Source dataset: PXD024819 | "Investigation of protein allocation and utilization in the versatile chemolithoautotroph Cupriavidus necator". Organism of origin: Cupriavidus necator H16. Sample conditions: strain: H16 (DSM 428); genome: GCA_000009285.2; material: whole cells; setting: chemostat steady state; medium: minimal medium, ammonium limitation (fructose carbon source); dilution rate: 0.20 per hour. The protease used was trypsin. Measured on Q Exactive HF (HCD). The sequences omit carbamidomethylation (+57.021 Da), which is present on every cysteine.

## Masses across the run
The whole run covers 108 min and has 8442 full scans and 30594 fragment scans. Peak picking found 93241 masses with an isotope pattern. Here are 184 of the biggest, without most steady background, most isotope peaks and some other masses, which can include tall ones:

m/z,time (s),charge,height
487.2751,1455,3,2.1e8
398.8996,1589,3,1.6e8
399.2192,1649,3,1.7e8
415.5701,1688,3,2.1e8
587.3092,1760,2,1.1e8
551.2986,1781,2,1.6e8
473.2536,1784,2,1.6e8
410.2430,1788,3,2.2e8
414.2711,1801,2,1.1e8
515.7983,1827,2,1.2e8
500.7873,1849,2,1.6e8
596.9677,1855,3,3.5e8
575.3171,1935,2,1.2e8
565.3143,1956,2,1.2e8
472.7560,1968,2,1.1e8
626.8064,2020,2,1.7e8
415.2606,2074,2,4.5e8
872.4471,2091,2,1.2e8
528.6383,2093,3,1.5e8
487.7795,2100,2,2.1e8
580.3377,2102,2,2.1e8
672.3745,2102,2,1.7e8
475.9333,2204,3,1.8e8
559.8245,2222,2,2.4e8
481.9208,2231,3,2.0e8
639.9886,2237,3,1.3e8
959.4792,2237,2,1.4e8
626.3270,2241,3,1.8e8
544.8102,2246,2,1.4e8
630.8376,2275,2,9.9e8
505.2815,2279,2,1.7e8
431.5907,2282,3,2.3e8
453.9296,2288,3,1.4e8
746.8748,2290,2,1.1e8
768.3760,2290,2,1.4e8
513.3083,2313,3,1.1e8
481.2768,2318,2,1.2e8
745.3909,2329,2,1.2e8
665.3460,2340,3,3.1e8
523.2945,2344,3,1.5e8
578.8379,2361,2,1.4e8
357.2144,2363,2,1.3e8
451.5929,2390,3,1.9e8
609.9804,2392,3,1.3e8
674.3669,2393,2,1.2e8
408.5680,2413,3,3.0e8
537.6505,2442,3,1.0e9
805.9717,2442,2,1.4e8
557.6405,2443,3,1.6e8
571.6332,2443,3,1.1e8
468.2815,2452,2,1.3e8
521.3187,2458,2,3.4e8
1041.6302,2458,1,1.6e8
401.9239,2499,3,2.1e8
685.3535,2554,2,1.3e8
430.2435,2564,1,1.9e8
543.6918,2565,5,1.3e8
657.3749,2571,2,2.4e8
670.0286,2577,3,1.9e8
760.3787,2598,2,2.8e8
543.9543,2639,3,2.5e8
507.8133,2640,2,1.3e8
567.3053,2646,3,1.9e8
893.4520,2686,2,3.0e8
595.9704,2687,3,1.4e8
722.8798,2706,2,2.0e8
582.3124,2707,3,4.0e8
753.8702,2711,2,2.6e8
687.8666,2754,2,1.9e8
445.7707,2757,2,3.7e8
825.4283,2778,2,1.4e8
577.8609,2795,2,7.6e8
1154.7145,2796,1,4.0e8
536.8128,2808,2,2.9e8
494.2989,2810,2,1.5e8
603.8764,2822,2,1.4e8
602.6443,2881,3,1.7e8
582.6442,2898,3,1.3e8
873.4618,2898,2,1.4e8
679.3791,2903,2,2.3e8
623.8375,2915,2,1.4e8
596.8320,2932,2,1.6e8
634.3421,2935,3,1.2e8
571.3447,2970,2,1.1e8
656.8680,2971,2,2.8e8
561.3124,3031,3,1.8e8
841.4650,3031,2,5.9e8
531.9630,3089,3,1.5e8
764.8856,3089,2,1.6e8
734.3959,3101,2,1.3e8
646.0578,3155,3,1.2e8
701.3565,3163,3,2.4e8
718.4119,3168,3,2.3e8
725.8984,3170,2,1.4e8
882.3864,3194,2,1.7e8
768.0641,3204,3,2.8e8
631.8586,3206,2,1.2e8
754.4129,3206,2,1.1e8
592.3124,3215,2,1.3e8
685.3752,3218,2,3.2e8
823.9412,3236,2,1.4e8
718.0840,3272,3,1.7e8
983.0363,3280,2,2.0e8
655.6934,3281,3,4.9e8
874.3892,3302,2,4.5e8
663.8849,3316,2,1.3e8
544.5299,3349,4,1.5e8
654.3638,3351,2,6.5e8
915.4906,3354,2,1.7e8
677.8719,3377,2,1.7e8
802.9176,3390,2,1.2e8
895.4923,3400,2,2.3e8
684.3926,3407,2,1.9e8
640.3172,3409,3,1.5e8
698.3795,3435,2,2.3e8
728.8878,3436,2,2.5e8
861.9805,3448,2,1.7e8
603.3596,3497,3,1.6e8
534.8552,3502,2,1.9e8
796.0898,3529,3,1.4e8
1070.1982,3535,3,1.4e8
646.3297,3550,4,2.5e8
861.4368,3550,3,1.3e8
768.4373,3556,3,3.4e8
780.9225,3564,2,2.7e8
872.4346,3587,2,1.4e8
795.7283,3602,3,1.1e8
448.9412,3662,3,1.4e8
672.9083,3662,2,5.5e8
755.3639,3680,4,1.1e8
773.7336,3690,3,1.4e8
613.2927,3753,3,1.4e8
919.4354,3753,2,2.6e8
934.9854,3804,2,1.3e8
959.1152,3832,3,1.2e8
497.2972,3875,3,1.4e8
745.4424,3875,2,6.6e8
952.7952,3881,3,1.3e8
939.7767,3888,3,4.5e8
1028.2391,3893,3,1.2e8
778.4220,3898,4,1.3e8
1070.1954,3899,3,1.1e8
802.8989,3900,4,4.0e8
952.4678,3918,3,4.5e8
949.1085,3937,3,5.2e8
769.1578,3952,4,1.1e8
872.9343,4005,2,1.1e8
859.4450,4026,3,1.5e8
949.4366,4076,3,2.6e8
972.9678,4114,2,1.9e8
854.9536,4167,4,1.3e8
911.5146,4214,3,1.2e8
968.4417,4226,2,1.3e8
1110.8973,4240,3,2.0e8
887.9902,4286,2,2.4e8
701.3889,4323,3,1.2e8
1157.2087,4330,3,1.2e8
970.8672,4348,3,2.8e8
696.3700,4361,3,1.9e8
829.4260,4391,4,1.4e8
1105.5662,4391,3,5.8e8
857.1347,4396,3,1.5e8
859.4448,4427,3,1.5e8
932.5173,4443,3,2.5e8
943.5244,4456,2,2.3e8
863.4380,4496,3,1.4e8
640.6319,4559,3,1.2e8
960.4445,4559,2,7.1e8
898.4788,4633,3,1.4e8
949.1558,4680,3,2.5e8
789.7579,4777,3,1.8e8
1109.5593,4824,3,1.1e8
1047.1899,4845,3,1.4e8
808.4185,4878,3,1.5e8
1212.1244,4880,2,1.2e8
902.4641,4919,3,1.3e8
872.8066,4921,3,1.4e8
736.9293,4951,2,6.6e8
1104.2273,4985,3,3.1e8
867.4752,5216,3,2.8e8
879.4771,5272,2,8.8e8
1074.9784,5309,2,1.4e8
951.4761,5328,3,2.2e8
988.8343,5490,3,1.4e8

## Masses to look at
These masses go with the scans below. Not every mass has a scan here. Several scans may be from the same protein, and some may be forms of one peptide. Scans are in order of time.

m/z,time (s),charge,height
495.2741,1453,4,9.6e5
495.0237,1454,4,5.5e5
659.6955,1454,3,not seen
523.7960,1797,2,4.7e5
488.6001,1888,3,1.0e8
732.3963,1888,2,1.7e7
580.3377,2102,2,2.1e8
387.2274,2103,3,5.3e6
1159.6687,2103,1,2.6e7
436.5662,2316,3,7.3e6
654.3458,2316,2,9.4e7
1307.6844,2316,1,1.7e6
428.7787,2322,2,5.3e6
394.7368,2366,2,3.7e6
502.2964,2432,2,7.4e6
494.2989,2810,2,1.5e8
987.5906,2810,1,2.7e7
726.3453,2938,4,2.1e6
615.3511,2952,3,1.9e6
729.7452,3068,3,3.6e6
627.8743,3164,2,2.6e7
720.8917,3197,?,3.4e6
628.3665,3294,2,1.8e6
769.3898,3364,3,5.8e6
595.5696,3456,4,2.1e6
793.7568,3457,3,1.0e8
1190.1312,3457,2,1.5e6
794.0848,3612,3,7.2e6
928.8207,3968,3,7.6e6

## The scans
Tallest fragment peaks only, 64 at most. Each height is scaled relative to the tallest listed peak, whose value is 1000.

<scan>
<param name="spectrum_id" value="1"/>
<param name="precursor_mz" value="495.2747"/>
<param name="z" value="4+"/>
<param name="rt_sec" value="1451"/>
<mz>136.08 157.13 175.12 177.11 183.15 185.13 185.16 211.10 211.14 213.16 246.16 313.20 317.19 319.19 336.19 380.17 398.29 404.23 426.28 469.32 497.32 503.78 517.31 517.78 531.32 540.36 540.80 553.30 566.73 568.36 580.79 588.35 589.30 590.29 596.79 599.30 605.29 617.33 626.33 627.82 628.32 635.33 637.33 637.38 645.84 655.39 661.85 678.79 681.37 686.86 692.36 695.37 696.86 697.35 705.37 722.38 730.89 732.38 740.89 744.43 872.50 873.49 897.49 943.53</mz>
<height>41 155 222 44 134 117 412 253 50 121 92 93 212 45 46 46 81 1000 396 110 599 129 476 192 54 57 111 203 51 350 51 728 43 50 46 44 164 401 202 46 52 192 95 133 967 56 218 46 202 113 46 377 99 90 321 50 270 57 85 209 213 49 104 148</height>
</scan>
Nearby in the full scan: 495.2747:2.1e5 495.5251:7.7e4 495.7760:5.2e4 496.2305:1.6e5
Fragment assignments: y1 = 175.12; y2 = 246.16; y3 = 317.19; y4 = 404.23; y5 = 517.31; y6 = 588.35; y8 = 744.43; y9 = 872.50; y10 = 943.53; y11++ = 540.80; y13++ = 626.33; y14++ = 661.85; y15++ = 705.37; y16++ = 740.89; b3 = 313.20; b4 = 426.28; b5 = 497.32; b6 = 568.36; b7 = 655.39; b10 = 897.49; b11++ = 517.78; b12++ = 553.30; b13++ = 617.33; b14++ = 645.84; b15++ = 695.37; b16++ = 730.89; b7-H2O = 637.38; b7-H2O++ = 319.19; b14-NH3++ = 637.33; b15-NH3++ = 686.86; b16-NH3++ = 722.38; a4 = 398.29; a5 = 469.32; a6 = 540.36; int IA-CO = 157.13; int IA = 185.13; int VI-CO = 185.16; int VI = 213.16; int AGNH = 380.17
Ranking:
#1 RGVIAASAGNHAQGVALSAAR isolated at M+1 (prob. 99%)

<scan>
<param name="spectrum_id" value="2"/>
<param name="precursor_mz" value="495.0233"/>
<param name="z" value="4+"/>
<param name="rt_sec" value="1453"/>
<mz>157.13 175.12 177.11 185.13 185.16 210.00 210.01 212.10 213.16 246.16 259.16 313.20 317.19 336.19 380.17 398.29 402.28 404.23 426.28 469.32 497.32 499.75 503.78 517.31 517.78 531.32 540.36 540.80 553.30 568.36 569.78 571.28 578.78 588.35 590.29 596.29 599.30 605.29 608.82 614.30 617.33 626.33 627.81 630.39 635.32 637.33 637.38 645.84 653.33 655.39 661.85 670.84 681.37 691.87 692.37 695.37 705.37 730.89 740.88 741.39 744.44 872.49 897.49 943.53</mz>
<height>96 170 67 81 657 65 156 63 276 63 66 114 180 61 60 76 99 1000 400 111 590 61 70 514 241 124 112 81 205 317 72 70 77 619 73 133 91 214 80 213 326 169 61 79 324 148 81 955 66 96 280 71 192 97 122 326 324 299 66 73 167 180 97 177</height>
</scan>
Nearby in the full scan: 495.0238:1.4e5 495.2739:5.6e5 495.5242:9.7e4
Fragment assignments: y1 = 175.12; y2 = 246.16; y3 = 317.19; y4 = 404.23; y5 = 517.31; y5++ = 259.16; y6 = 588.35; y8 = 744.44; y9 = 872.49; y10 = 943.53; y11++ = 540.80; y13++ = 626.33; y14++ = 661.85; y15++ = 705.37; y16++ = 740.88; b3 = 313.20; b4 = 426.28; b5 = 497.32; b6 = 568.36; b7 = 655.39; b10 = 897.49; b11++ = 517.78; b12++ = 553.30; b13++ = 617.33; b14++ = 645.84; b15++ = 695.37; b16++ = 730.89; y14-NH3++ = 653.33; b7-H2O = 637.38; b13-NH3++ = 608.82; b14-NH3++ = 637.33; a4 = 398.29; a5 = 469.32; a6 = 540.36; int IA-CO = 157.13; int IA = 185.13; int VI-CO = 185.16; int VI = 213.16; int AGNH = 380.17; y16++ 13C = 741.39
Ranking:
#1 RGVIAASAGNHAQGVALSAAR (prob. 99%)

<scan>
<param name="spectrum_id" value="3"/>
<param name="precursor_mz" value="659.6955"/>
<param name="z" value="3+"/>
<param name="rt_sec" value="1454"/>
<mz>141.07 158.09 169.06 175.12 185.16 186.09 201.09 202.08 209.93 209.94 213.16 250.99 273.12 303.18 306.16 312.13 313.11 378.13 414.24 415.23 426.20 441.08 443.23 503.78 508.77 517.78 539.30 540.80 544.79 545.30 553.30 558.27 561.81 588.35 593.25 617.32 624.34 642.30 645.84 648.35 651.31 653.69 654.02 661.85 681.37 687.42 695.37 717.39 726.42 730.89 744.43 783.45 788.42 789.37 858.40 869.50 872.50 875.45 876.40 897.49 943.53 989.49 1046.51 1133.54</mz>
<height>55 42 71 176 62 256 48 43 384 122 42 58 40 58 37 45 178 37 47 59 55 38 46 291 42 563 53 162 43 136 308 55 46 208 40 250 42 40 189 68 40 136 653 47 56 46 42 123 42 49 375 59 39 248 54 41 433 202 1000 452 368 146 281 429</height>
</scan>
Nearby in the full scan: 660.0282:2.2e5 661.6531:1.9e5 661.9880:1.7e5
Same neutral mass as scan 2, at another charge and at about the same time. The peaks in common include that scan's b16++, y1, y6, y8, y9, y10, y11++ and y14++.
Fragment assignments: y1 = 175.12; y6 = 588.35; y7 = 687.42; y8 = 744.43; y9 = 872.50; y10 = 943.53; y11++ = 540.80; y14++ = 661.85; b8 = 726.42; b9 = 783.45; b10 = 897.49; b11++ = 517.78; b12++ = 553.30; b13++ = 617.32; b14++ = 645.84; b15++ = 695.37; b16++ = 730.89; y1-NH3 = 158.09; b11-H2O++ = 508.77; b12-NH3++ = 544.79; a10 = 869.50; prec-H2O+++ = 653.69; prec-NH3+++ = 654.02; int VI-CO = 185.16; int VI = 213.16
Ranking:
#1 RGVIAASAGNHAQGVALSAAR (prob. 99%)
Probably co-isolated: ANSGLSEDEIQR (2+, m/z 659.82): b2 = 186.09; b3 = 273.12; y2 = 303.18; b5 = 443.23; y4 = 545.30; y6 = 789.37; y7 = 876.40; y8 = 989.49; y9 = 1046.51; y10 = 1133.54

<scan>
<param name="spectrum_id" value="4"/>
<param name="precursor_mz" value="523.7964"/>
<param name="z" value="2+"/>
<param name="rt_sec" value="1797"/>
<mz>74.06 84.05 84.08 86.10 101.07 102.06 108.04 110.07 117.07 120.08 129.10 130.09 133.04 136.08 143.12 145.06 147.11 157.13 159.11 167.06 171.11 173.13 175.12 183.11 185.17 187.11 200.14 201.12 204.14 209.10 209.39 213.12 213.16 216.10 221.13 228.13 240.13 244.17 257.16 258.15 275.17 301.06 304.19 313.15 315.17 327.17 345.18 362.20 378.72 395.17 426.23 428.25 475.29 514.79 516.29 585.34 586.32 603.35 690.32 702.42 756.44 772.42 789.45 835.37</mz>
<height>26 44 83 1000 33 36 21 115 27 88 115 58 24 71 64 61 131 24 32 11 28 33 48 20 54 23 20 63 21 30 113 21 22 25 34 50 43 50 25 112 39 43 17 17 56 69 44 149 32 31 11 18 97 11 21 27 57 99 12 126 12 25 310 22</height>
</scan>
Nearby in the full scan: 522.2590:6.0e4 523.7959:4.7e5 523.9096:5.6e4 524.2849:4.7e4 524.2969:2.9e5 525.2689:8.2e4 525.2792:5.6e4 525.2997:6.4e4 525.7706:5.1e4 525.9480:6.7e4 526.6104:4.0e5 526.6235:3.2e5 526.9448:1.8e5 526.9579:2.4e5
Fragment assignments: y1 = 147.11; y2 = 275.17; y3 = 362.20; y4 = 475.29; y5 = 603.35; y6 = 702.42; y7 = 789.45; b2 = 145.06; b3 = 258.15; b4 = 345.18; b8 = 772.42; y1-H2O = 129.10; y1-NH3 = 130.09; y2-H2O = 257.16; y5-H2O = 585.34; y5-NH3 = 586.32; b3-H2O = 240.13; b4-H2O = 327.17; b5-H2O = 426.23; a2 = 117.07; prec-H2O++ = 514.79; int GL-CO = 143.12; int SV-CO = 159.11; int GL = 171.11; int LS-CO = 173.13; int LS-H2O = 183.11; int SV = 187.11; int VQ-CO = 200.14; int LS = 201.12; int SQ = 216.10; int VQ = 228.13; int SVQ = 315.17; int LSVQ = 428.25; Imm-Q-NH3 = 84.05; Imm-K-NH3 = 84.08; Imm-L/I = 86.10; Imm-Q = 101.07
Ranking:
#1 SGLSVQISQK (prob. 99%)

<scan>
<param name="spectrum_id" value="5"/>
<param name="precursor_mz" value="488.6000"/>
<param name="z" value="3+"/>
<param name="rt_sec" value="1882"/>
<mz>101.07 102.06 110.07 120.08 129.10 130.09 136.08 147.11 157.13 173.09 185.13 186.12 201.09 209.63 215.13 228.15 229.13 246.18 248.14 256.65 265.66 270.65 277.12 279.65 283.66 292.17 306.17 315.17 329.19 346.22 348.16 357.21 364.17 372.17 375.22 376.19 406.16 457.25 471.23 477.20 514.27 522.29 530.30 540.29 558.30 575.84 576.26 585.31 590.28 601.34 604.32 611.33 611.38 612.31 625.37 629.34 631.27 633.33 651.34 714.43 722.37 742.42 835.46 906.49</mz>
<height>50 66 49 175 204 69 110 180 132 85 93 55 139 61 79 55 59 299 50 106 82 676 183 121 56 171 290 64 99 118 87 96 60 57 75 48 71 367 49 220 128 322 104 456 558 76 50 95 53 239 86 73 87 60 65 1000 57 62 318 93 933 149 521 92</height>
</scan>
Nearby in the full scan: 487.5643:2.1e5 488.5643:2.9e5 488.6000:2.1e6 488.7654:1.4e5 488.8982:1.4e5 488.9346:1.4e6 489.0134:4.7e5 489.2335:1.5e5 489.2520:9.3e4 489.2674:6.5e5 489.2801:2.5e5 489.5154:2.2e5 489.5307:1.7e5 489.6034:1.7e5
Fragment assignments: y1 = 147.11; y2 = 246.18; y3 = 375.22; y4 = 522.29; y5 = 651.34; y6 = 722.37; y7 = 835.46; y8 = 906.49; b2 = 228.15; b3 = 329.19; b4 = 457.25; b4++ = 229.13; b5 = 558.30; b5++ = 279.65; b6 = 629.34; b6++ = 315.17; b7 = 742.42; y1-H2O = 129.10; y1-NH3 = 130.09; y3-H2O = 357.21; y5-H2O = 633.33; b5-H2O = 540.29; b5-H2O++ = 270.65; b6-H2O = 611.33; b6-NH3 = 612.31; b6-H2O++ = 306.17; a5 = 530.30; a6 = 601.34; a7 = 714.43; int AI-CO = 157.13; int AT = 173.09; int AI = 185.13; int AE = 201.09; int EF = 277.12; int AEF = 348.16; int FEV = 376.19; int EFE = 406.16; int AEFE = 477.20; Imm-Q = 101.07; Imm-E = 102.06; Imm-F = 120.08
Ranking:
#1 RATQTAIAEFEVK (prob. 99%)

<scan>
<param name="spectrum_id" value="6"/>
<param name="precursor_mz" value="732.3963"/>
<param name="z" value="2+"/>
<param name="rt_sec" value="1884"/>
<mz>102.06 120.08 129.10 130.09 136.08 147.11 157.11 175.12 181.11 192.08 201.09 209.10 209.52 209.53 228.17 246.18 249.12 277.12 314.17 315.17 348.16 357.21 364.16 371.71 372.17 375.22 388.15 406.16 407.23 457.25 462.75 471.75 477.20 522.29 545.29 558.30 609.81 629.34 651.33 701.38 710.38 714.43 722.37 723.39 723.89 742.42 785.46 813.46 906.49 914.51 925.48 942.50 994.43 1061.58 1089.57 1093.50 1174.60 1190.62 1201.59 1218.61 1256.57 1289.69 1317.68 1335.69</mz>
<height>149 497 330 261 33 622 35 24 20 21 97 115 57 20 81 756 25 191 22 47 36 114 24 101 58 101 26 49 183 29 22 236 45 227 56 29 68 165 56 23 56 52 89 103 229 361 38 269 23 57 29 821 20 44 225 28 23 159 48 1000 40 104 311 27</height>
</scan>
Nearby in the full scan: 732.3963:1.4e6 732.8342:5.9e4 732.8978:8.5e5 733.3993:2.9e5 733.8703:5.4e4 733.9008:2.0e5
Same neutral mass as scan 5, in a different charge state and at about the same time. Recurring here: scan 5's b7, y1, y2, y3, y4, y5, y6 and y8.
Fragment assignments: y1 = 147.11; y2 = 246.18; y3 = 375.22; y4 = 522.29; y5 = 651.33; y6 = 722.37; y8 = 906.49; b4 = 457.25; b5 = 558.30; b6 = 629.34; b6++ = 315.17; b7 = 742.42; b7++ = 371.71; b8 = 813.46; b8++ = 407.23; b9 = 942.50; b9++ = 471.75; b10 = 1089.57; b10++ = 545.29; b11 = 1218.61; b11++ = 609.81; b12 = 1317.68; y1-H2O = 129.10; y1-NH3 = 130.09; y2-H2O = 228.17; y3-H2O = 357.21; b9-NH3 = 925.48; b9-H2O++ = 462.75; b11-NH3 = 1201.59; a7 = 714.43; a8 = 785.46; a9 = 914.51; a10 = 1061.58; a11 = 1190.62; a12 = 1289.69; prec-H2O++ = 723.39; prec-NH3++ = 723.89; int AE = 201.09; int EF-CO = 249.12; int EF = 277.12; int IAE = 314.17; int AEF = 348.16; int EFE-H2O = 388.15; int EFE = 406.16; int AEFE = 477.20; Imm-E = 102.06; Imm-F = 120.08
Ranking:
#1 RATQTAIAEFEVK (prob. 99%)

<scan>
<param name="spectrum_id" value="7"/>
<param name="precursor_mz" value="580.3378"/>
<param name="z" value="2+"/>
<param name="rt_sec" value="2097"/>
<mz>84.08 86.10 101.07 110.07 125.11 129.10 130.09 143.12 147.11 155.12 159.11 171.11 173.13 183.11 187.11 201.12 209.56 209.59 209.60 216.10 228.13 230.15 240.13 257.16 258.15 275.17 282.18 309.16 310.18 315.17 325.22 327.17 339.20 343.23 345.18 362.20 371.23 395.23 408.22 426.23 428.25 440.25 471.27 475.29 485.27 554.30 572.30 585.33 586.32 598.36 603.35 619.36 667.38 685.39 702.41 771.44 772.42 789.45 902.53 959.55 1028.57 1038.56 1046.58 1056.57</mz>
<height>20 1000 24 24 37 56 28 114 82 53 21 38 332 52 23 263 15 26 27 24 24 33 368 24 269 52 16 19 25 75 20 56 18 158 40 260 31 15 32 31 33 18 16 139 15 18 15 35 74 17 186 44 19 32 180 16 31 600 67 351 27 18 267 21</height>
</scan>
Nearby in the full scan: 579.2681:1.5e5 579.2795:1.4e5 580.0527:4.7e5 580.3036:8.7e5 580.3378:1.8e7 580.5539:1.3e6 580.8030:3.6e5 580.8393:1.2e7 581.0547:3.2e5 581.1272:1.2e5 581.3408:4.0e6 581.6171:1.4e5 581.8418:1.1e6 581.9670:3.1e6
Against scan 4, this peptide measures about 113.08 Da heavier. Shared peaks include scan 4's y1, y2, y3, y4, y5, y6 and y7. Shifted by that mass: that scan's b2 to 258.15 (b3 here), b3 to 371.23 (b4 here).
Fragment assignments: y1 = 147.11; y2 = 275.17; y3 = 362.20; y4 = 475.29; y5 = 603.35; y6 = 702.41; y7 = 789.45; y7++ = 395.23; y8 = 902.53; y9 = 959.55; y10 = 1046.58; b2 = 201.12; b3 = 258.15; b4 = 371.23; b7 = 685.39; y1-H2O = 129.10; y1-NH3 = 130.09; y2-H2O = 257.16; y3-NH3 = 345.18; y5-H2O = 585.33; y5-NH3 = 586.32; y7-H2O = 771.44; y7-NH3 = 772.42; y9-H2O++ = 471.27; y10-H2O = 1028.57; b2-H2O = 183.11; b3-H2O = 240.13; b5-H2O = 440.25; b7-H2O = 667.38; a2 = 173.13; a3 = 230.15; a4 = 343.23; int GL-CO = 143.12; int SV-CO = 159.11; int GL = 171.11; int SV = 187.11; int SQ = 216.10; int VQ = 228.13; int SVQ = 315.17; int LSVQ = 428.25; Imm-K-NH3 = 84.08; Imm-L/I = 86.10; Imm-Q = 101.07
Ranking:
#1 LSGLSVQISQK (prob. 99%)

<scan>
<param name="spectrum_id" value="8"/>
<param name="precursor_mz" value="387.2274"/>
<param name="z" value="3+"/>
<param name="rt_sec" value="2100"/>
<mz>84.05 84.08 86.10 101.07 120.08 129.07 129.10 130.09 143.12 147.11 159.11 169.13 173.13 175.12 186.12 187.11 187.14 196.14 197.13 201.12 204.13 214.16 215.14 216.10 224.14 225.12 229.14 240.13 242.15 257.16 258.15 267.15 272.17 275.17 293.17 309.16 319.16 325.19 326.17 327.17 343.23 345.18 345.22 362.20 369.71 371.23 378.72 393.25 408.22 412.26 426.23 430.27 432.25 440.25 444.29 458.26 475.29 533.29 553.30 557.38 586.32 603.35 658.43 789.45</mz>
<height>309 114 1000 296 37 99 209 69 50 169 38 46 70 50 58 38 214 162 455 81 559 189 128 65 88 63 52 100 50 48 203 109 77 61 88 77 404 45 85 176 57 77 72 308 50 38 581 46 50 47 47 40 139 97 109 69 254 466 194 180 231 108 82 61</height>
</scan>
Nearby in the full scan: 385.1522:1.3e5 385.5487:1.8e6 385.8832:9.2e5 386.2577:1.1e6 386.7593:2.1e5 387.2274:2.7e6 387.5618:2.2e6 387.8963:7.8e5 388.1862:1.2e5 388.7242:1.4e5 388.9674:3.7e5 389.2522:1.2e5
Same neutral mass as scan 7, in a different charge state and at about the same time. The peaks in common include scan 7's b3, b4, y1, y2, y3, y4, y5 and y7.
Fragment assignments: y1 = 147.11; y2 = 275.17; y3 = 362.20; y4 = 475.29; y5 = 603.35; y7 = 789.45; b2 = 201.12; b3 = 258.15; b4 = 371.23; b5 = 458.26; y1-H2O = 129.10; y1-NH3 = 130.09; y2-H2O = 257.16; y3-NH3 = 345.18; y4-H2O++ = 229.14; y5-NH3 = 586.32; y5-H2O++ = 293.17; b3-H2O = 240.13; b5-H2O = 440.25; a2 = 173.13; a4 = 343.23; a5 = 430.27; Imm-Q-NH3 = 84.05; Imm-K-NH3 = 84.08; Imm-L/I = 86.10; Imm-Q = 101.07
Ranking:
#1 LSGLSVQISQK (prob. 99%)

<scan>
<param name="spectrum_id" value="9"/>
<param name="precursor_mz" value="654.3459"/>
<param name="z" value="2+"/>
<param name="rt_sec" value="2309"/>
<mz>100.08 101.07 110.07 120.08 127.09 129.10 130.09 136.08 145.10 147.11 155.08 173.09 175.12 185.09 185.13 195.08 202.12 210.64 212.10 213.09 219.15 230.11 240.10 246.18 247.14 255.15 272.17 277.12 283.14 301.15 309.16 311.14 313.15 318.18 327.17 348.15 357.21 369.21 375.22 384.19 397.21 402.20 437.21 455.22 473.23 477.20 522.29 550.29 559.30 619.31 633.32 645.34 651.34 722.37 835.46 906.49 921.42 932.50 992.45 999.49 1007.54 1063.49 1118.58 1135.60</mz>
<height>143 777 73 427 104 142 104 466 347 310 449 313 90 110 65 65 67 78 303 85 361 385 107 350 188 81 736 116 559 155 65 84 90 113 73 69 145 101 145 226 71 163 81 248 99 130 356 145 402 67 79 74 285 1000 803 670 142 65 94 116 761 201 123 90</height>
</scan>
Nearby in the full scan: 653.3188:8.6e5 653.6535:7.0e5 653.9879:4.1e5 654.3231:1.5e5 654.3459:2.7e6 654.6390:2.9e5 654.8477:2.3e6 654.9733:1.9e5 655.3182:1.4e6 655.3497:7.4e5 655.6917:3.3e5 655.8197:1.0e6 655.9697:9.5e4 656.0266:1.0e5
Compared with scan 6, this peptide measures about 156.10 Da lighter. Shared peaks include that scan's y1, y2, y3, y4, y5, y6 and y8. Moved by the same mass: scan 6's b4 to 301.15 (b3 here), b5 to 402.20 (b4 here), b6 to 473.23 (b5 here).
Fragment assignments: y1 = 147.11; y2 = 246.18; y3 = 375.22; y4 = 522.29; y5 = 651.34; y6 = 722.37; y7 = 835.46; y8 = 906.49; y9 = 1007.54; y10 = 1135.60; b2 = 173.09; b3 = 301.15; b4 = 402.20; b5 = 473.23; y1-H2O = 129.10; y1-NH3 = 130.09; y3-H2O = 357.21; y5-H2O = 633.32; y10-NH3 = 1118.58; y10-H2O++ = 559.30; b2-H2O = 155.08; b3-H2O = 283.14; b4-H2O = 384.19; b5-H2O = 455.22; a2 = 145.10; prec-H2O++ = 645.34; int AI = 185.13; int TQ-CO = 202.12; int TQ-H2O = 212.10; int TQ = 230.11; int EF = 277.12; int AEF = 348.15; int AEFE = 477.20; Imm-Q = 101.07; Imm-F = 120.08
Ranking:
#1 ATQTAIAEFEVK (prob. 99%)
Probably co-isolated: FVAAGMNPM[+15.9949]DLK (2+, m/z 655.32): b2 = 247.14; b3 = 318.18; y5 = 619.31; y8 = 921.42; y9 = 992.45; y10 = 1063.49

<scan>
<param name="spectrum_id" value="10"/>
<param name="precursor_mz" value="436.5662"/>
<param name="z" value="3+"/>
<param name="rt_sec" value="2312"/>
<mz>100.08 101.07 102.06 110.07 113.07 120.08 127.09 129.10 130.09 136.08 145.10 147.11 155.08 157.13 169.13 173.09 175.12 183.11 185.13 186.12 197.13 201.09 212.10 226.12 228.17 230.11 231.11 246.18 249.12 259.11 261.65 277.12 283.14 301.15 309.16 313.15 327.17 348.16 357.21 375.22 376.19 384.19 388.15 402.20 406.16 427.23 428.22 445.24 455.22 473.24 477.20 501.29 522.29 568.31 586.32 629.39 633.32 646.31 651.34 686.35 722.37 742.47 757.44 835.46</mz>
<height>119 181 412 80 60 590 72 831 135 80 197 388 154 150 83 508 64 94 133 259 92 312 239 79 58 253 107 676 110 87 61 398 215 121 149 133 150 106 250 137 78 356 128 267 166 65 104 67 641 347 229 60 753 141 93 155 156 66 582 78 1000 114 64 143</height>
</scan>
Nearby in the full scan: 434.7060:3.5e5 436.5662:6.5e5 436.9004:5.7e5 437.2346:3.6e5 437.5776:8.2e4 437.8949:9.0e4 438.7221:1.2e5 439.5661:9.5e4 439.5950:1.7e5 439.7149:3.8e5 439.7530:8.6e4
Same neutral mass as scan 9, at another charge and at about the same time. Shared peaks include scan 9's b5, y1, y2, y3, y4, y5, y6 and y7.
Fragment assignments: y1 = 147.11; y2 = 246.18; y3 = 375.22; y4 = 522.29; y4++ = 261.65; y5 = 651.34; y6 = 722.37; y7 = 835.46; y10++ = 568.31; b2 = 173.09; b3 = 301.15; b4 = 402.20; b5 = 473.24; b6 = 586.32; y1-H2O = 129.10; y1-NH3 = 130.09; y2-H2O = 228.17; y3-H2O = 357.21; y5-H2O = 633.32; y8-NH3++ = 445.24; b2-H2O = 155.08; b3-H2O = 283.14; b4-H2O = 384.19; b5-H2O = 455.22; a2 = 145.10; int AI-CO = 157.13; int AI = 185.13; int AE = 201.09; int TQ-H2O = 212.10; int TQ = 230.11; int EF-CO = 249.12; int EF-H2O = 259.11; int EF = 277.12; int AEF = 348.16; int FEV = 376.19; int EFE-H2O = 388.15; int EFE = 406.16; int AEFE = 477.20; Imm-Q = 101.07; Imm-E = 102.06; Imm-F = 120.08
Ranking:
#1 ATQTAIAEFEVK (prob. 99%)

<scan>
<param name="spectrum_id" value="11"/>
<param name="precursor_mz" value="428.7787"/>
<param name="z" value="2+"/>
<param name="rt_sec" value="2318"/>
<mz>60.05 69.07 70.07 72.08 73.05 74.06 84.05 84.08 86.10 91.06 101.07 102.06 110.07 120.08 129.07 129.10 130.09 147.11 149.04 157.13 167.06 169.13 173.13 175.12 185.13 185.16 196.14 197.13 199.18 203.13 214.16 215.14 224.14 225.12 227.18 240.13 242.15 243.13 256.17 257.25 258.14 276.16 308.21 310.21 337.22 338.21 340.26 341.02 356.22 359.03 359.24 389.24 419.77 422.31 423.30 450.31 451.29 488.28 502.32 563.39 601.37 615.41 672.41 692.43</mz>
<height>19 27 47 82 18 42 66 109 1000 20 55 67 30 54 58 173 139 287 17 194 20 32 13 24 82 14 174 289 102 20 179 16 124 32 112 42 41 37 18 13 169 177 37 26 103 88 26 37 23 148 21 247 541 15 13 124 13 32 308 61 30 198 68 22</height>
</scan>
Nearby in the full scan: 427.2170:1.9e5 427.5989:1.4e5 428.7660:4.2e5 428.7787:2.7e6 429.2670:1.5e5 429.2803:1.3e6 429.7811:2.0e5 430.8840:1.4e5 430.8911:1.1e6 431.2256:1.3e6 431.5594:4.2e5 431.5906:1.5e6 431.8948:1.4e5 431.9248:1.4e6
Fragment assignments: y1 = 147.11; y2 = 276.16; y3 = 389.24; y4 = 502.32; y5 = 615.41; y5++ = 308.21; b2 = 242.15; y1-H2O = 129.10; y1-NH3 = 130.09; y2-H2O = 258.14; b2-H2O = 224.14; b2-NH3 = 225.12; b3-H2O = 337.22; b3-NH3 = 338.21; b4-H2O = 450.31; b4-NH3 = 451.29; b5-H2O = 563.39; b6-H2O = 692.43; a1 = 101.07; a2 = 214.16; prec-H2O++ = 419.77; int II-CO = 199.18; int LE-CO = 215.14; int II = 227.18; int LE = 243.13; int IIL = 340.26; int LLE = 356.22; Imm-E-H2O = 84.05; Imm-K-NH3 = 84.08; Imm-L/I = 86.10; Imm-E = 102.06
Ranking:
#1 QIILLEK (prob. 99%)
Probably co-isolated: LAALEALR (2+, m/z 428.77): y1 = 175.12; b2 = 185.13; b3 = 256.17; y3 = 359.24; y4 = 488.28; y5 = 601.37; y6 = 672.41

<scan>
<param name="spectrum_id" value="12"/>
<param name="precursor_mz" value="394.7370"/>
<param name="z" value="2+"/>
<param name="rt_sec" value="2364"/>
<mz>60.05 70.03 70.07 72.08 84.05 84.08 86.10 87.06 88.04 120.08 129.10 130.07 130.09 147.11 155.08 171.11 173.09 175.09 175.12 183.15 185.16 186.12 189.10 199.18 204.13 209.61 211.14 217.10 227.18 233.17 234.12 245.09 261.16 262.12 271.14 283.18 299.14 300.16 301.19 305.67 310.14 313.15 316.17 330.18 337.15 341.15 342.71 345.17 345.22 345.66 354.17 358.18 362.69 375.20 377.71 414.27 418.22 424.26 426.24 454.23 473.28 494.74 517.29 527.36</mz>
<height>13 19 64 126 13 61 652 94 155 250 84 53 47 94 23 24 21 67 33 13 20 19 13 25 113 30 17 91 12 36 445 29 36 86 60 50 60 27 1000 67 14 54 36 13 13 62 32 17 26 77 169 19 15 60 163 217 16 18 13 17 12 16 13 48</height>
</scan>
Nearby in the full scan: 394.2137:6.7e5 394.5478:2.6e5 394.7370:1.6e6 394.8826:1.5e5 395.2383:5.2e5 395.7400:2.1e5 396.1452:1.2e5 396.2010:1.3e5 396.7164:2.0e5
Fragment assignments: y1 = 147.11; y2 = 204.13; y3 = 301.19; y4 = 414.27; y5 = 527.36; b2 = 262.12; b3 = 375.20; y1-H2O = 129.10; y1-NH3 = 130.09; y2-H2O = 186.12; y3-H2O = 283.18; b2-NH3 = 245.09; b3-NH3 = 358.18; a1 = 87.06; a2 = 234.12; int PG = 155.08; int IP-CO = 183.15; int LI-CO = 199.18; int IP = 211.14; int LI = 227.18; int FL-CO = 233.17; int FL = 261.16; Imm-P = 70.07; Imm-K-NH3 = 84.08; Imm-L/I = 86.10; Imm-F = 120.08
Ranking:
#1 NFLIPGK (prob. 99%)

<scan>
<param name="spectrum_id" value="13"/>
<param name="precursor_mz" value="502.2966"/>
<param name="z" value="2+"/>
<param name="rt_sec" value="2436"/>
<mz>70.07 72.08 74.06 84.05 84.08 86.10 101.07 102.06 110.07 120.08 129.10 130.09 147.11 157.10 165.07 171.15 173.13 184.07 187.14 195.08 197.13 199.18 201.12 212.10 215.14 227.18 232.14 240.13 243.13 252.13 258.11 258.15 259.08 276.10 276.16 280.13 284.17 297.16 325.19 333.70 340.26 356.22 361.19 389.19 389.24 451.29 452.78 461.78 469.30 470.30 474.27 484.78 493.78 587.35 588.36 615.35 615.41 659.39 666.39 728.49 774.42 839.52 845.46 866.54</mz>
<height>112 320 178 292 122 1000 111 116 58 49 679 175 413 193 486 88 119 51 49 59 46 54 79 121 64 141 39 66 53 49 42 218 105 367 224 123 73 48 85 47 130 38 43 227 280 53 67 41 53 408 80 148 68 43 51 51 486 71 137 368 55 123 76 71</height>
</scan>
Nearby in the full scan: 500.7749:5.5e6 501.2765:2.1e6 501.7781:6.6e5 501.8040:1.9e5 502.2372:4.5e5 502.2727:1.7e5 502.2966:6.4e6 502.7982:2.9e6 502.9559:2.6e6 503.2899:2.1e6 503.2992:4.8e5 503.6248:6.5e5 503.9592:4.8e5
Against scan 11, this peptide measures about 147.04 Da heavier. Recurring here: scan 11's y1, y2, y3 and y5. Shifted by that mass: that scan's b2 to 389.19 (b3 here).
Fragment assignments: y1 = 147.11; y2 = 276.16; y3 = 389.24; y5 = 615.41; y6 = 728.49; b2 = 276.10; b3 = 389.19; b5 = 615.35; y1-H2O = 129.10; y1-NH3 = 130.09; y2-H2O = 258.15; y7-NH3 = 839.52; b2-CH4SO = 212.10; b2-NH3 = 259.08; b3-CH4SO = 325.19; a3 = 361.19; prec-CH4SO++ = 470.30; prec-NH3++ = 493.78; int II-CO = 199.18; int LE-CO = 215.14; int II = 227.18; int LE = 243.13; int IIL = 340.26; int LLE = 356.22; int ILLE = 469.30; Imm-E-H2O = 84.05; Imm-K-NH3 = 84.08; Imm-L/I = 86.10; Imm-Q = 101.07; Imm-E = 102.06
Ranking:
#1 M[+15.9949]QIILLEK (prob. 99%)

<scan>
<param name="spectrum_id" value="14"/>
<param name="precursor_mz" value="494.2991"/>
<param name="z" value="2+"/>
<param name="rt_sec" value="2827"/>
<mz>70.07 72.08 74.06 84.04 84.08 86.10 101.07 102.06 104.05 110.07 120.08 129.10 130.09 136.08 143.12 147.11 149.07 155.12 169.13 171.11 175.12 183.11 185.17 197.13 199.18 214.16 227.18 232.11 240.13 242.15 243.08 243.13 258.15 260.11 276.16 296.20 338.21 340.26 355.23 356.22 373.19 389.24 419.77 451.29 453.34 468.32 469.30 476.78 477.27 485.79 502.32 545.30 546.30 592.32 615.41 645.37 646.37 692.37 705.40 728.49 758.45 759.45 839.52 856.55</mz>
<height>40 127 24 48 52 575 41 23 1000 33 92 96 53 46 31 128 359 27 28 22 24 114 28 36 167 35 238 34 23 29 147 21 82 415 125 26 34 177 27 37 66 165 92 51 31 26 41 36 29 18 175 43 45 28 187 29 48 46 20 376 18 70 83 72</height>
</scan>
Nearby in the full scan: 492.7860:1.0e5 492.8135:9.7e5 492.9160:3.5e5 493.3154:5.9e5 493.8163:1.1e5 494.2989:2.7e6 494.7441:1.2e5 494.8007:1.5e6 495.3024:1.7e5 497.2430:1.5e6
Compared with scan 13, the neutral mass is about 16.00 Da lighter. Recurring here: that scan's y1, y2, y3, y5 and y6. Moved by the same mass: scan 13's b2 to 260.11, b3 to 373.19.
Fragment assignments: y1 = 147.11; y2 = 276.16; y3 = 389.24; y4 = 502.32; y5 = 615.41; y6 = 728.49; y7 = 856.55; b2 = 260.11; b3 = 373.19; y1-H2O = 129.10; y1-NH3 = 130.09; y2-H2O = 258.15; y7-NH3 = 839.52; y7-H2O++ = 419.77; b2-NH3 = 243.08; a2 = 232.11; prec-NH3++ = 485.79; int QI-CO = 214.16; int QI = 242.15; int LE = 243.13; int LLE-H2O = 338.21; int QII = 355.23; int LLE = 356.22; int IILL = 453.34; int QIIL = 468.32; int ILLE = 469.30; Imm-E-H2O = 84.04; Imm-K-NH3 = 84.08; Imm-L/I = 86.10; Imm-Q = 101.07; Imm-E = 102.06; Imm-M = 104.05
Ranking:
#1 MQIILLEK (prob. 99%)
Probably co-isolated: LLLVNLSGR (2+, m/z 492.81): y1 = 175.12; b2 = 227.18; b3 = 340.26; y5 = 546.30; y6 = 645.37; y7 = 758.45

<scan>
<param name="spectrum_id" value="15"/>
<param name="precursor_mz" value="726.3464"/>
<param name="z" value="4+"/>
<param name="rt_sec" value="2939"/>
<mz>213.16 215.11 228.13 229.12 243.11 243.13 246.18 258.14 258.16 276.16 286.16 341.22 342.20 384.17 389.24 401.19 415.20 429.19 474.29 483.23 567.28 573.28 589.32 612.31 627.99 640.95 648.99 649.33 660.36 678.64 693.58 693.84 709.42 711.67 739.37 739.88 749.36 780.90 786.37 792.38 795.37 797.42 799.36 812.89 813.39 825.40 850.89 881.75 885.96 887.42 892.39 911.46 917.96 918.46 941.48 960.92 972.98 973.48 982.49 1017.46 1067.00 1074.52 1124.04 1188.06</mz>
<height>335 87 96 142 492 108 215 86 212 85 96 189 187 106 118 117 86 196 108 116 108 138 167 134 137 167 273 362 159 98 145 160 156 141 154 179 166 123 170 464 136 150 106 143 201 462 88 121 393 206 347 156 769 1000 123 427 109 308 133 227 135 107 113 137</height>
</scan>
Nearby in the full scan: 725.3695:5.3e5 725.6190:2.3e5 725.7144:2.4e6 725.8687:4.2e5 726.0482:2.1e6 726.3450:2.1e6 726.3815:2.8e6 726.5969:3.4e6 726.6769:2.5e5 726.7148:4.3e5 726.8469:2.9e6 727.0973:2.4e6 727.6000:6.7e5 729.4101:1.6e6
Fragment assignments: y2 = 276.16; y3 = 389.24; y5 = 589.32; y6 = 660.36; y7 = 797.42; y8 = 911.46; y9 = 1074.52; y10++ = 573.28; y14++ = 799.36; y16++ = 892.39; y17++ = 960.92; y17+++ = 640.95; y18++ = 1017.46; y18+++ = 678.64; y19++ = 1067.00; y19+++ = 711.67; y20+++ = 749.36; y21++ = 1188.06; y21+++ = 792.38; y22+++ = 825.40; y23+++ = 887.42; b3 = 243.11; b4 = 429.19; y2-H2O = 258.14; y5-H2O++ = 286.16; b15-H2O++ = 812.89; a3 = 215.11; a4 = 401.19; int IV = 213.16; int VE = 229.12; int EI = 243.13; int VEI = 342.20; int WVE = 415.20; b15-H2O++ 13C = 813.39
Ranking:
#1 GGQWVEIVLHGESYSDAYNHAAELEK (prob. 99%)

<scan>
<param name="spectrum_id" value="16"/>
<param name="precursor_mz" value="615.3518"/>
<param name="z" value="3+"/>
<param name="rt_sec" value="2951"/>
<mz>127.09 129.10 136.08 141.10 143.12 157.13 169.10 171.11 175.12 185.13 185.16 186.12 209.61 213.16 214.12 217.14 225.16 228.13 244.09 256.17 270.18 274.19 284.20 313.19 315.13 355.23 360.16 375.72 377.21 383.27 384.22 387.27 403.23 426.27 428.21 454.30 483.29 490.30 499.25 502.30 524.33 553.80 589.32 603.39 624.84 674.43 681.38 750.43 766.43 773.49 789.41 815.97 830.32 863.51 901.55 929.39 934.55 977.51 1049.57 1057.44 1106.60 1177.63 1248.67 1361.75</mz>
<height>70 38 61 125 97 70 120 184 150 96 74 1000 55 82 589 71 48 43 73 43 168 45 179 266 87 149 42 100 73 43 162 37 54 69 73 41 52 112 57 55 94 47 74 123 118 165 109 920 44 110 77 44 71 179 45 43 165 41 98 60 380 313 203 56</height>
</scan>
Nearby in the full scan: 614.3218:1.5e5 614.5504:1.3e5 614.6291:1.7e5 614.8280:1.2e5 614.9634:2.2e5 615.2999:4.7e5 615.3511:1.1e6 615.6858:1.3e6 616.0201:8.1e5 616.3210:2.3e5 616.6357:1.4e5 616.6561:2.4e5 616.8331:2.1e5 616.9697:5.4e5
Fragment assignments: y1 = 175.12; y2 = 274.19; y3 = 387.27; y4 = 524.33; y6 = 750.43; y6++ = 375.72; y7 = 863.51; y8 = 934.55; y9 = 1049.57; y10 = 1106.60; y10++ = 553.80; y11 = 1177.63; y11++ = 589.32; y12 = 1248.67; y12++ = 624.84; y13 = 1361.75; y13++ = 681.38; y15++ = 766.43; y16++ = 815.97; b2 = 214.12; b3 = 313.19; b4 = 384.22; b5 = 483.29; a2 = 186.12; int VA-CO = 143.12; int LA-CO = 157.13; int VA = 171.11; int LA = 185.13; int VL-CO = 185.16; int VL = 213.16; int AGD = 244.09; int LAA = 256.17; int VVA = 270.18; int AVL = 284.20; int AAGD = 315.13; int AVLA = 355.23; int VAVL = 383.27
Ranking:
#1 NVVAVLAAGDALPEHIVR (prob. 99%)

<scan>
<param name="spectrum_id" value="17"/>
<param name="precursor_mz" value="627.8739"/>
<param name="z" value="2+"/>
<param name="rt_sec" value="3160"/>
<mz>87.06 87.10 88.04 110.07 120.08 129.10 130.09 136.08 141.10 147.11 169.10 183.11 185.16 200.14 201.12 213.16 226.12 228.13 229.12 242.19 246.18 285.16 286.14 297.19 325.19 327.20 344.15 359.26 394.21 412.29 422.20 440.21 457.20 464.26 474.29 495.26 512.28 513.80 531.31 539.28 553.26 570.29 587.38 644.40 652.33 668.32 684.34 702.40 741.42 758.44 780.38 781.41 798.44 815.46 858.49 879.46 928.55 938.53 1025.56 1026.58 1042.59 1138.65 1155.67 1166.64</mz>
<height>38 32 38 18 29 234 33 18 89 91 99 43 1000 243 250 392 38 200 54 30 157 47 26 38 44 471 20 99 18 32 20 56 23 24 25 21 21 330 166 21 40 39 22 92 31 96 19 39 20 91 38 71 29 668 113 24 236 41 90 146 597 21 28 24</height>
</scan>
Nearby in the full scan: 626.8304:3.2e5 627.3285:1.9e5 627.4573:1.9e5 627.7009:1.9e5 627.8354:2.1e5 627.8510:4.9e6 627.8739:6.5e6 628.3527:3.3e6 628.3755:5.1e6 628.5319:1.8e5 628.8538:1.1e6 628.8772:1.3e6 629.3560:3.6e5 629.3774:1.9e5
Fragment assignments: y1 = 147.11; y2 = 246.18; y3 = 359.26; y4 = 474.29; y5 = 531.31; y6 = 644.40; y7 = 758.44; y8 = 815.46; y9 = 928.55; y10 = 1042.59; y11 = 1155.67; b2 = 213.16; b3 = 327.20; y1-H2O = 129.10; y1-NH3 = 130.09; y7-NH3 = 741.42; y8-NH3 = 798.44; y10-NH3 = 1025.56; y11-NH3 = 1138.65; b9-NH3 = 879.46; a2 = 185.16; int IN-CO = 200.14; int DI-CO = 201.12; int IN = 228.13; int DI = 229.12; int NLG = 285.16; int LGD = 286.14; Imm-N = 87.06; Imm-D = 88.04
Ranking:
#1 VINLGNLGDIVK (prob. 99%)

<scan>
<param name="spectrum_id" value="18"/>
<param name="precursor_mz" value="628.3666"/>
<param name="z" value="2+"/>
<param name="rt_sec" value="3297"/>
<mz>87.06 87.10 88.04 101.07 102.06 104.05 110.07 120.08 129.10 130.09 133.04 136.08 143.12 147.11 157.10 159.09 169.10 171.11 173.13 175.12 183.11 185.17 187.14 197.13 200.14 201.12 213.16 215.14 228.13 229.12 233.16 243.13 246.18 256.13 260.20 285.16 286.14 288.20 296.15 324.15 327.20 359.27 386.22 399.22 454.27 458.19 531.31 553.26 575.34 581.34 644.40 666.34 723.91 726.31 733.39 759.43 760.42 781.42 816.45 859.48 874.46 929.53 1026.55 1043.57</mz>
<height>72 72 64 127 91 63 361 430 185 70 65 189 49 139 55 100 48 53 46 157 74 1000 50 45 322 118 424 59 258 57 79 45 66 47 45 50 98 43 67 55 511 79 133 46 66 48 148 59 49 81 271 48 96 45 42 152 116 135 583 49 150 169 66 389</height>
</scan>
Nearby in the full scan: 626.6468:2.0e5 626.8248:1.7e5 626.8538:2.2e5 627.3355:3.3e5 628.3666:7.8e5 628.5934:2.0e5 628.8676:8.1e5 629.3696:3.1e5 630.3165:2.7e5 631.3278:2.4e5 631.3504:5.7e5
Against scan 17, the neutral mass is about 0.99 Da heavier. The peaks in common include scan 17's b2, b3, y1, y2, y3, y5 and y6. Shifted by that mass: scan 17's y7 to 759.43, y8 to 816.45, y9 to 929.53, y10 to 1043.57.
Fragment assignments: y1 = 147.11; y2 = 246.18; y3 = 359.27; y5 = 531.31; y6 = 644.40; y7 = 759.43; y8 = 816.45; y9 = 929.53; y10 = 1043.57; b2 = 213.16; b3 = 327.20; y1-H2O = 129.10; y1-NH3 = 130.09; y10-NH3 = 1026.55; a2 = 185.17; int LG-CO = 143.12; int LG = 171.11; int IN-CO = 200.14; int N[+0.9840]L-CO = 201.12; int IN = 228.13; int N[+0.9840]L = 229.12; int NLG = 285.16; int LGN[+0.9840] = 286.14; int LGN[+0.9840]L = 399.22; Imm-N = 87.06; Imm-D = 88.04
Ranking:
#1 VINLGN[+0.9840]LGDIVK (prob. 99%)

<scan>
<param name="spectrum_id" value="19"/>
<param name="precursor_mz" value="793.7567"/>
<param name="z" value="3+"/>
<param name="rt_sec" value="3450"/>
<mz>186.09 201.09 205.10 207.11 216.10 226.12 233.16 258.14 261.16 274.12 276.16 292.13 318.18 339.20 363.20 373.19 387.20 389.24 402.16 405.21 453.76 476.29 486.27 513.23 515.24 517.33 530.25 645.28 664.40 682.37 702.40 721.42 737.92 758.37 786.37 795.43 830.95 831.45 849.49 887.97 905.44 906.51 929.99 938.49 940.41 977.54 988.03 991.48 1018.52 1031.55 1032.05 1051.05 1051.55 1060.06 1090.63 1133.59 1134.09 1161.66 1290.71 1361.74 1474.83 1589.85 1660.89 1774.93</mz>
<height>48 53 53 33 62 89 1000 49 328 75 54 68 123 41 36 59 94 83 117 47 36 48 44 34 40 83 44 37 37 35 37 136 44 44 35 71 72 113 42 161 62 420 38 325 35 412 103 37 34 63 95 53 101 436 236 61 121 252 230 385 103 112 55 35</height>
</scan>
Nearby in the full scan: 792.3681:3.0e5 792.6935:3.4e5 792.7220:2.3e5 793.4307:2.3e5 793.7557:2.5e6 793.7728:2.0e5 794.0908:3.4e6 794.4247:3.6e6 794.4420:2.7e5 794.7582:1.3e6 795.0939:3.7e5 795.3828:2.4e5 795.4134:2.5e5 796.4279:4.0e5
Fragment assignments: y2 = 276.16; y3 = 389.24; y4 = 517.33; y5 = 664.40; y6 = 721.42; y7 = 849.49; y8 = 906.51; y8++ = 453.76; y9 = 977.54; y10 = 1090.63; y11 = 1161.66; y12 = 1290.71; y13 = 1361.74; y14 = 1474.83; y14++ = 737.92; y15 = 1589.85; y15++ = 795.43; y16 = 1660.89; y16++ = 830.95; y17 = 1774.93; y17++ = 887.97; y18++ = 938.49; y19++ = 988.03; y20++ = 1031.55; y21++ = 1060.06; y22++ = 1133.59; b2 = 261.16; b3 = 318.18; b4 = 405.21; b9 = 905.44; b10 = 1018.52; y2-H2O = 258.14; y18-NH3++ = 929.99; y21-H2O++ = 1051.05; y21-NH3++ = 1051.55; b4-H2O = 387.20; b5-H2O = 486.27; a2 = 233.16; int NA = 186.09; int AE = 201.09; int FG = 205.10; int TN = 216.10; int FGS-H2O = 274.12; int FGS = 292.13; int TNAD = 402.16; y16++ 13C = 831.45; y20++ 13C = 1032.05; y22++ 13C = 1134.09
Ranking:
#1 LFGSVTNADIAEALAGQGFKLEK (prob. 99%)

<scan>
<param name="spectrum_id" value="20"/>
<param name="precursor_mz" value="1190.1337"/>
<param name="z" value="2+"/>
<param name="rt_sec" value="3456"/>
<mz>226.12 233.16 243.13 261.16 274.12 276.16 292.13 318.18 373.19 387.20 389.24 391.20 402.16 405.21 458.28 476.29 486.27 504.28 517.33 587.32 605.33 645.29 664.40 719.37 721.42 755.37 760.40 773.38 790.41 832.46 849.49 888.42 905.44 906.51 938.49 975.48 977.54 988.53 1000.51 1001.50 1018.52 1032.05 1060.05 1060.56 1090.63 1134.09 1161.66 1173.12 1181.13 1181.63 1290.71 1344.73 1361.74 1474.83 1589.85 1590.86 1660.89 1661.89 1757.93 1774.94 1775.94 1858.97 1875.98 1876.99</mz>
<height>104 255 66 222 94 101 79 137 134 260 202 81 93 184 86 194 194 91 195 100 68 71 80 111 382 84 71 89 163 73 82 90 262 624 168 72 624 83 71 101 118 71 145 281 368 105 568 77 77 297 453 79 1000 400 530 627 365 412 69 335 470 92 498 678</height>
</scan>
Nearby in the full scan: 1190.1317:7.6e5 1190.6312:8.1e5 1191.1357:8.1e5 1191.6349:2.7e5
The same neutral mass as scan 19, at another charge and at about the same time. The peaks in common include that scan's y12, y13, y14, y15, y16, y17, y18++ and y21++.
Fragment assignments: y2 = 276.16; y3 = 389.24; y4 = 517.33; y5 = 664.40; y6 = 721.42; y7 = 849.49; y8 = 906.51; y9 = 977.54; y10 = 1090.63; y11 = 1161.66; y12 = 1290.71; y13 = 1361.74; y14 = 1474.83; y15 = 1589.85; y16 = 1660.89; y17 = 1774.94; y18 = 1875.98; y18++ = 938.49; y21++ = 1060.05; b2 = 261.16; b3 = 318.18; b4 = 405.21; b5 = 504.28; b6 = 605.33; b7 = 719.37; b8 = 790.41; b9 = 905.44; b10 = 1018.52; y7-NH3 = 832.46; y13-NH3 = 1344.73; y18-NH3 = 1858.97; b4-H2O = 387.20; b5-H2O = 486.27; b6-H2O = 587.32; b8-NH3 = 773.38; b9-NH3 = 888.42; b10-H2O = 1000.51; b10-NH3 = 1001.50; a2 = 233.16; a5 = 476.29; prec-H2O++ = 1181.13; prec-NH3++ = 1181.63; int LE = 243.13; int FGS-H2O = 274.12; int FGS = 292.13; int FGSV = 391.20; int TNAD = 402.16; y21++ 13C = 1060.56; y15 13C = 1590.86; y16 13C = 1661.89; y17 13C = 1775.94; y18 13C = 1876.99
Ranking:
#1 LFGSVTNADIAEALAGQGFKLEK (prob. 99%)

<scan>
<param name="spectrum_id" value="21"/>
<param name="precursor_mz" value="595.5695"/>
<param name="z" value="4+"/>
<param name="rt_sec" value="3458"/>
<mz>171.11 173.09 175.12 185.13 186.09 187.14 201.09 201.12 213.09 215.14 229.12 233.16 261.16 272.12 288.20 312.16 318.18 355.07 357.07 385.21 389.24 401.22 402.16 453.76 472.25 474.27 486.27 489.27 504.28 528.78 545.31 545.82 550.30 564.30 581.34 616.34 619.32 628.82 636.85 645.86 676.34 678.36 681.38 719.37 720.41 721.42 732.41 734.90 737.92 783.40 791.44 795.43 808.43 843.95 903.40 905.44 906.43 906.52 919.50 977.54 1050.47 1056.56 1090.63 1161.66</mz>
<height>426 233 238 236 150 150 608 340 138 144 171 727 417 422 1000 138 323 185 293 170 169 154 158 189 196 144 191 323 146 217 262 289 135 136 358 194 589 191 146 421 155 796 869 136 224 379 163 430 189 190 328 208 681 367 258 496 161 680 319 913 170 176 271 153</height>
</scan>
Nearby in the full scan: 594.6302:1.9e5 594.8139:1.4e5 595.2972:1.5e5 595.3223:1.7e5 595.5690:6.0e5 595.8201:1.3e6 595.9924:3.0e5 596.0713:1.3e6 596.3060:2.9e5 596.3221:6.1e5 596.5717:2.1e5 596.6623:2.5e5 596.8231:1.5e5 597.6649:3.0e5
Same neutral mass as scan 19, at another charge and at about the same time. The peaks in common include that scan's y3, y6, y8++, y9, y10, y11, y14++ and y15++.
Fragment assignments: y3 = 389.24; y6 = 721.42; y8++ = 453.76; y9 = 977.54; y9++ = 489.27; y10 = 1090.63; y10++ = 545.82; y11 = 1161.66; y11++ = 581.34; y12++ = 645.86; y13++ = 681.38; y14++ = 737.92; y15++ = 795.43; b2 = 261.16; b3 = 318.18; b5 = 504.28; b7 = 719.37; b9 = 905.44; y12-H2O++ = 636.85; b5-H2O = 486.27; a2 = 233.16; int AE-CO = 173.09; int IA = 185.13; int NA = 186.09; int AE = 201.09; int VT = 201.12; int DI = 229.12; int AEA = 272.12; int IAEA = 385.21; int TNAD = 402.16
Ranking:
#1 LFGSVTNADIAEALAGQGFKLEK (prob. 99%)
Probably co-isolated: VAFLVEAHQAGIFDIR (3+, m/z 595.99): b2 = 171.11; y1 = 175.12; y2 = 288.20; y4 = 550.30; y6 = 720.41; y7 = 791.44; y8 = 919.50; y9 = 1056.56

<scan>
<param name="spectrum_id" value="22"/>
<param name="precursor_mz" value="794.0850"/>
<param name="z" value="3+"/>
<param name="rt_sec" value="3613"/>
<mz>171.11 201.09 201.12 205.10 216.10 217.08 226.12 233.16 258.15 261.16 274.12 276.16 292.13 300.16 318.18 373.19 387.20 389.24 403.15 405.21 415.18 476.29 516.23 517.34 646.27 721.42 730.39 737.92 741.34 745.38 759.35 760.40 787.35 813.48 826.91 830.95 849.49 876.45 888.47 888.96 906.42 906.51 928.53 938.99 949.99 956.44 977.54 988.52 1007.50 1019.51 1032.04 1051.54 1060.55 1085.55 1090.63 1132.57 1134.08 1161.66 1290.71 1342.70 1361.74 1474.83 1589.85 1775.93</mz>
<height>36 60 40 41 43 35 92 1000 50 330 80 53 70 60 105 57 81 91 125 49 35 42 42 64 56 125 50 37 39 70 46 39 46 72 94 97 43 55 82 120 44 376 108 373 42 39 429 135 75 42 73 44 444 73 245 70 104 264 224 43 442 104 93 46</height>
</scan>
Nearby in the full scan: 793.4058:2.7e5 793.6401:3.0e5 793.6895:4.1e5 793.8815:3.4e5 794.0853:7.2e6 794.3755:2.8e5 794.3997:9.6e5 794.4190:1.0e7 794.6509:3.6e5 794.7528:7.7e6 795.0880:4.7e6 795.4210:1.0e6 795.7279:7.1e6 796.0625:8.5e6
Compared with scan 20, this peptide measures about 0.98 Da heavier. Shared peaks include that scan's y8, y9, y10, y11, y12, y13, y14 and y15. Moved by the same mass, divided by the ion's charge: scan 20's b9 to 906.42, b10 to 1019.51, y17 to 1775.93, y18++ to 938.99, y21++ to 1060.55.
Fragment assignments: y2 = 276.16; y3 = 389.24; y4 = 517.34; y6 = 721.42; y7 = 849.49; y8 = 906.51; y9 = 977.54; y10 = 1090.63; y11 = 1161.66; y12 = 1290.71; y13 = 1361.74; y14 = 1474.83; y14++ = 737.92; y15 = 1589.85; y16++ = 830.95; y17 = 1775.93; y18++ = 938.99; y19++ = 988.52; y20++ = 1032.04; y21++ = 1060.55; y22++ = 1134.08; b2 = 261.16; b3 = 318.18; b4 = 405.21; b9 = 906.42; b10 = 1019.51; y2-H2O = 258.15; y21-H2O++ = 1051.54; b4-H2O = 387.20; a2 = 233.16; int AE = 201.09; int VT = 201.12; int FG = 205.10; int TN[+0.9840] = 217.08; int FGS-H2O = 274.12; int FGS = 292.13; int ADI = 300.16; int TN[+0.9840]AD = 403.15; int N[+0.9840]ADI = 415.18
Ranking:
#1 LFGSVTN[+0.9840]ADIAEALAGQGFKLEK (prob. 99%)

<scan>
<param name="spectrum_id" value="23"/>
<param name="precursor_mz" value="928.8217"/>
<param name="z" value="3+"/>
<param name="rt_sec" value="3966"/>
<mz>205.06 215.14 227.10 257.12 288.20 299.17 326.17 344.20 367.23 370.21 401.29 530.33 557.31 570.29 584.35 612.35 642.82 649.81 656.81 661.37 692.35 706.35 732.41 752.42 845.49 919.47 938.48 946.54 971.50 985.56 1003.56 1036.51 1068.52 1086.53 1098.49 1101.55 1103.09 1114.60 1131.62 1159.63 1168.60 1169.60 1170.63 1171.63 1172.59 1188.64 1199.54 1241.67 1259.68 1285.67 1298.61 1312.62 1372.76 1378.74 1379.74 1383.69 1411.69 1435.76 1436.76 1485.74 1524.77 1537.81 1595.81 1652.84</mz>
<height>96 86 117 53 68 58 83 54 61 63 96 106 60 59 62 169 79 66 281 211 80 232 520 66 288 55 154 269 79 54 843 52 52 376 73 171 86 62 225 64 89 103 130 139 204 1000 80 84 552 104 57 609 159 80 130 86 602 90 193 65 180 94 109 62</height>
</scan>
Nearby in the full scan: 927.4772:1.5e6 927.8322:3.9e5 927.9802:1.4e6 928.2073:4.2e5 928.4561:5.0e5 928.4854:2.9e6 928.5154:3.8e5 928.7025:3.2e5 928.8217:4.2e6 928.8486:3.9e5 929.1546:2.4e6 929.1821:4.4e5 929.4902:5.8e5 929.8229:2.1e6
Fragment assignments: y2 = 288.20; y3 = 401.29; y4 = 530.33; y5 = 661.37; y6 = 732.41; y7 = 845.49; y8 = 946.54; y9 = 1003.56; y10 = 1131.62; y11 = 1188.64; y12 = 1259.68; y13 = 1372.76; b2 = 215.14; b5 = 612.35; b8 = 971.50; b9 = 1086.53; b11 = 1312.62; b11++ = 656.81; b12 = 1411.69; b12++ = 706.35; b13 = 1524.77; b14 = 1595.81; b15 = 1652.84; y9-H2O = 985.56; y10-NH3 = 1114.60; y10-H2O++ = 557.31; y11-H2O = 1170.63; y12-H2O = 1241.67; b3-H2O = 344.20; b9-H2O = 1068.52; a5 = 584.35; a12 = 1383.69; int PE = 227.10; int AGQ = 257.12; int PEV = 326.17; int IAGQ = 370.21; y11-H2O 13C = 1171.63
Ranking:
#1 LTFIHPFDDPEVIAGQGTIAMEILR isolated at M+1 (prob. 99%)

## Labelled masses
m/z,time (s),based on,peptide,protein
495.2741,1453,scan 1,RGVIAASAGNHAQGVALSAAR isolated at M+1,ilvA
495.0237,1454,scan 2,RGVIAASAGNHAQGVALSAAR,ilvA
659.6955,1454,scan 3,RGVIAASAGNHAQGVALSAAR,ilvA
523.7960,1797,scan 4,SGLSVQISQK,rplI
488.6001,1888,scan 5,RATQTAIAEFEVK,rplI
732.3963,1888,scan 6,RATQTAIAEFEVK,rplI
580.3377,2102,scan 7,LSGLSVQISQK,rplI
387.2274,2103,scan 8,LSGLSVQISQK,rplI
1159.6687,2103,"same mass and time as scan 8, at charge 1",LSGLSVQISQK,rplI
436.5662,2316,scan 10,ATQTAIAEFEVK,rplI
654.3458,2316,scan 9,ATQTAIAEFEVK,rplI
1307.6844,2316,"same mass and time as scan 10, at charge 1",ATQTAIAEFEVK,rplI
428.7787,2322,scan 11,QIILLEK,rplI
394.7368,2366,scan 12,NFLIPGK,rplI
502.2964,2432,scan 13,M[+15.9949]QIILLEK,rplI
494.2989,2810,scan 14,MQIILLEK,rplI
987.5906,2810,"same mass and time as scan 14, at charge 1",MQIILLEK,rplI
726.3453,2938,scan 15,GGQWVEIVLHGESYSDAYNHAAELEK,ilvA
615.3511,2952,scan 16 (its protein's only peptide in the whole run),NVVAVLAAGDALPEHIVR,abmE (rests on one peptide)
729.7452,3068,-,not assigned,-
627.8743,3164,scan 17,VINLGNLGDIVK,rplI
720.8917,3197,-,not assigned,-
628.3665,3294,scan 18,VINLGN[+0.9840]LGDIVK,rplI
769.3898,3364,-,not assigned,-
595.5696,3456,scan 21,LFGSVTNADIAEALAGQGFKLEK,rplI
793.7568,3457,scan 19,LFGSVTNADIAEALAGQGFKLEK,rplI
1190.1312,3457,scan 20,LFGSVTNADIAEALAGQGFKLEK,rplI
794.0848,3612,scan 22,LFGSVTN[+0.9840]ADIAEALAGQGFKLEK,rplI
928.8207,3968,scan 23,LTFIHPFDDPEVIAGQGTIAMEILR isolated at M+1,ilvA

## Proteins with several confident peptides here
- Scans 1, 2, 3, 15 and 23: 3 peptides of L-threonine dehydratase (ilvA, Q0KEJ4). These scans cover residues 75-95, 120-145 and 149-173 of its 512 residues.
- Scans 4, 5, 6, 7, 8, 9, 10, 11, 12, 13, 14, 17, 18, 19, 20, 21 and 22: 9 peptides of Large ribosomal subunit protein bL9 (rplI, Q0K9E8). These scans cover residues 1-20, 28-34, 38-50, 72-82 and 89-111 of its 150 residues.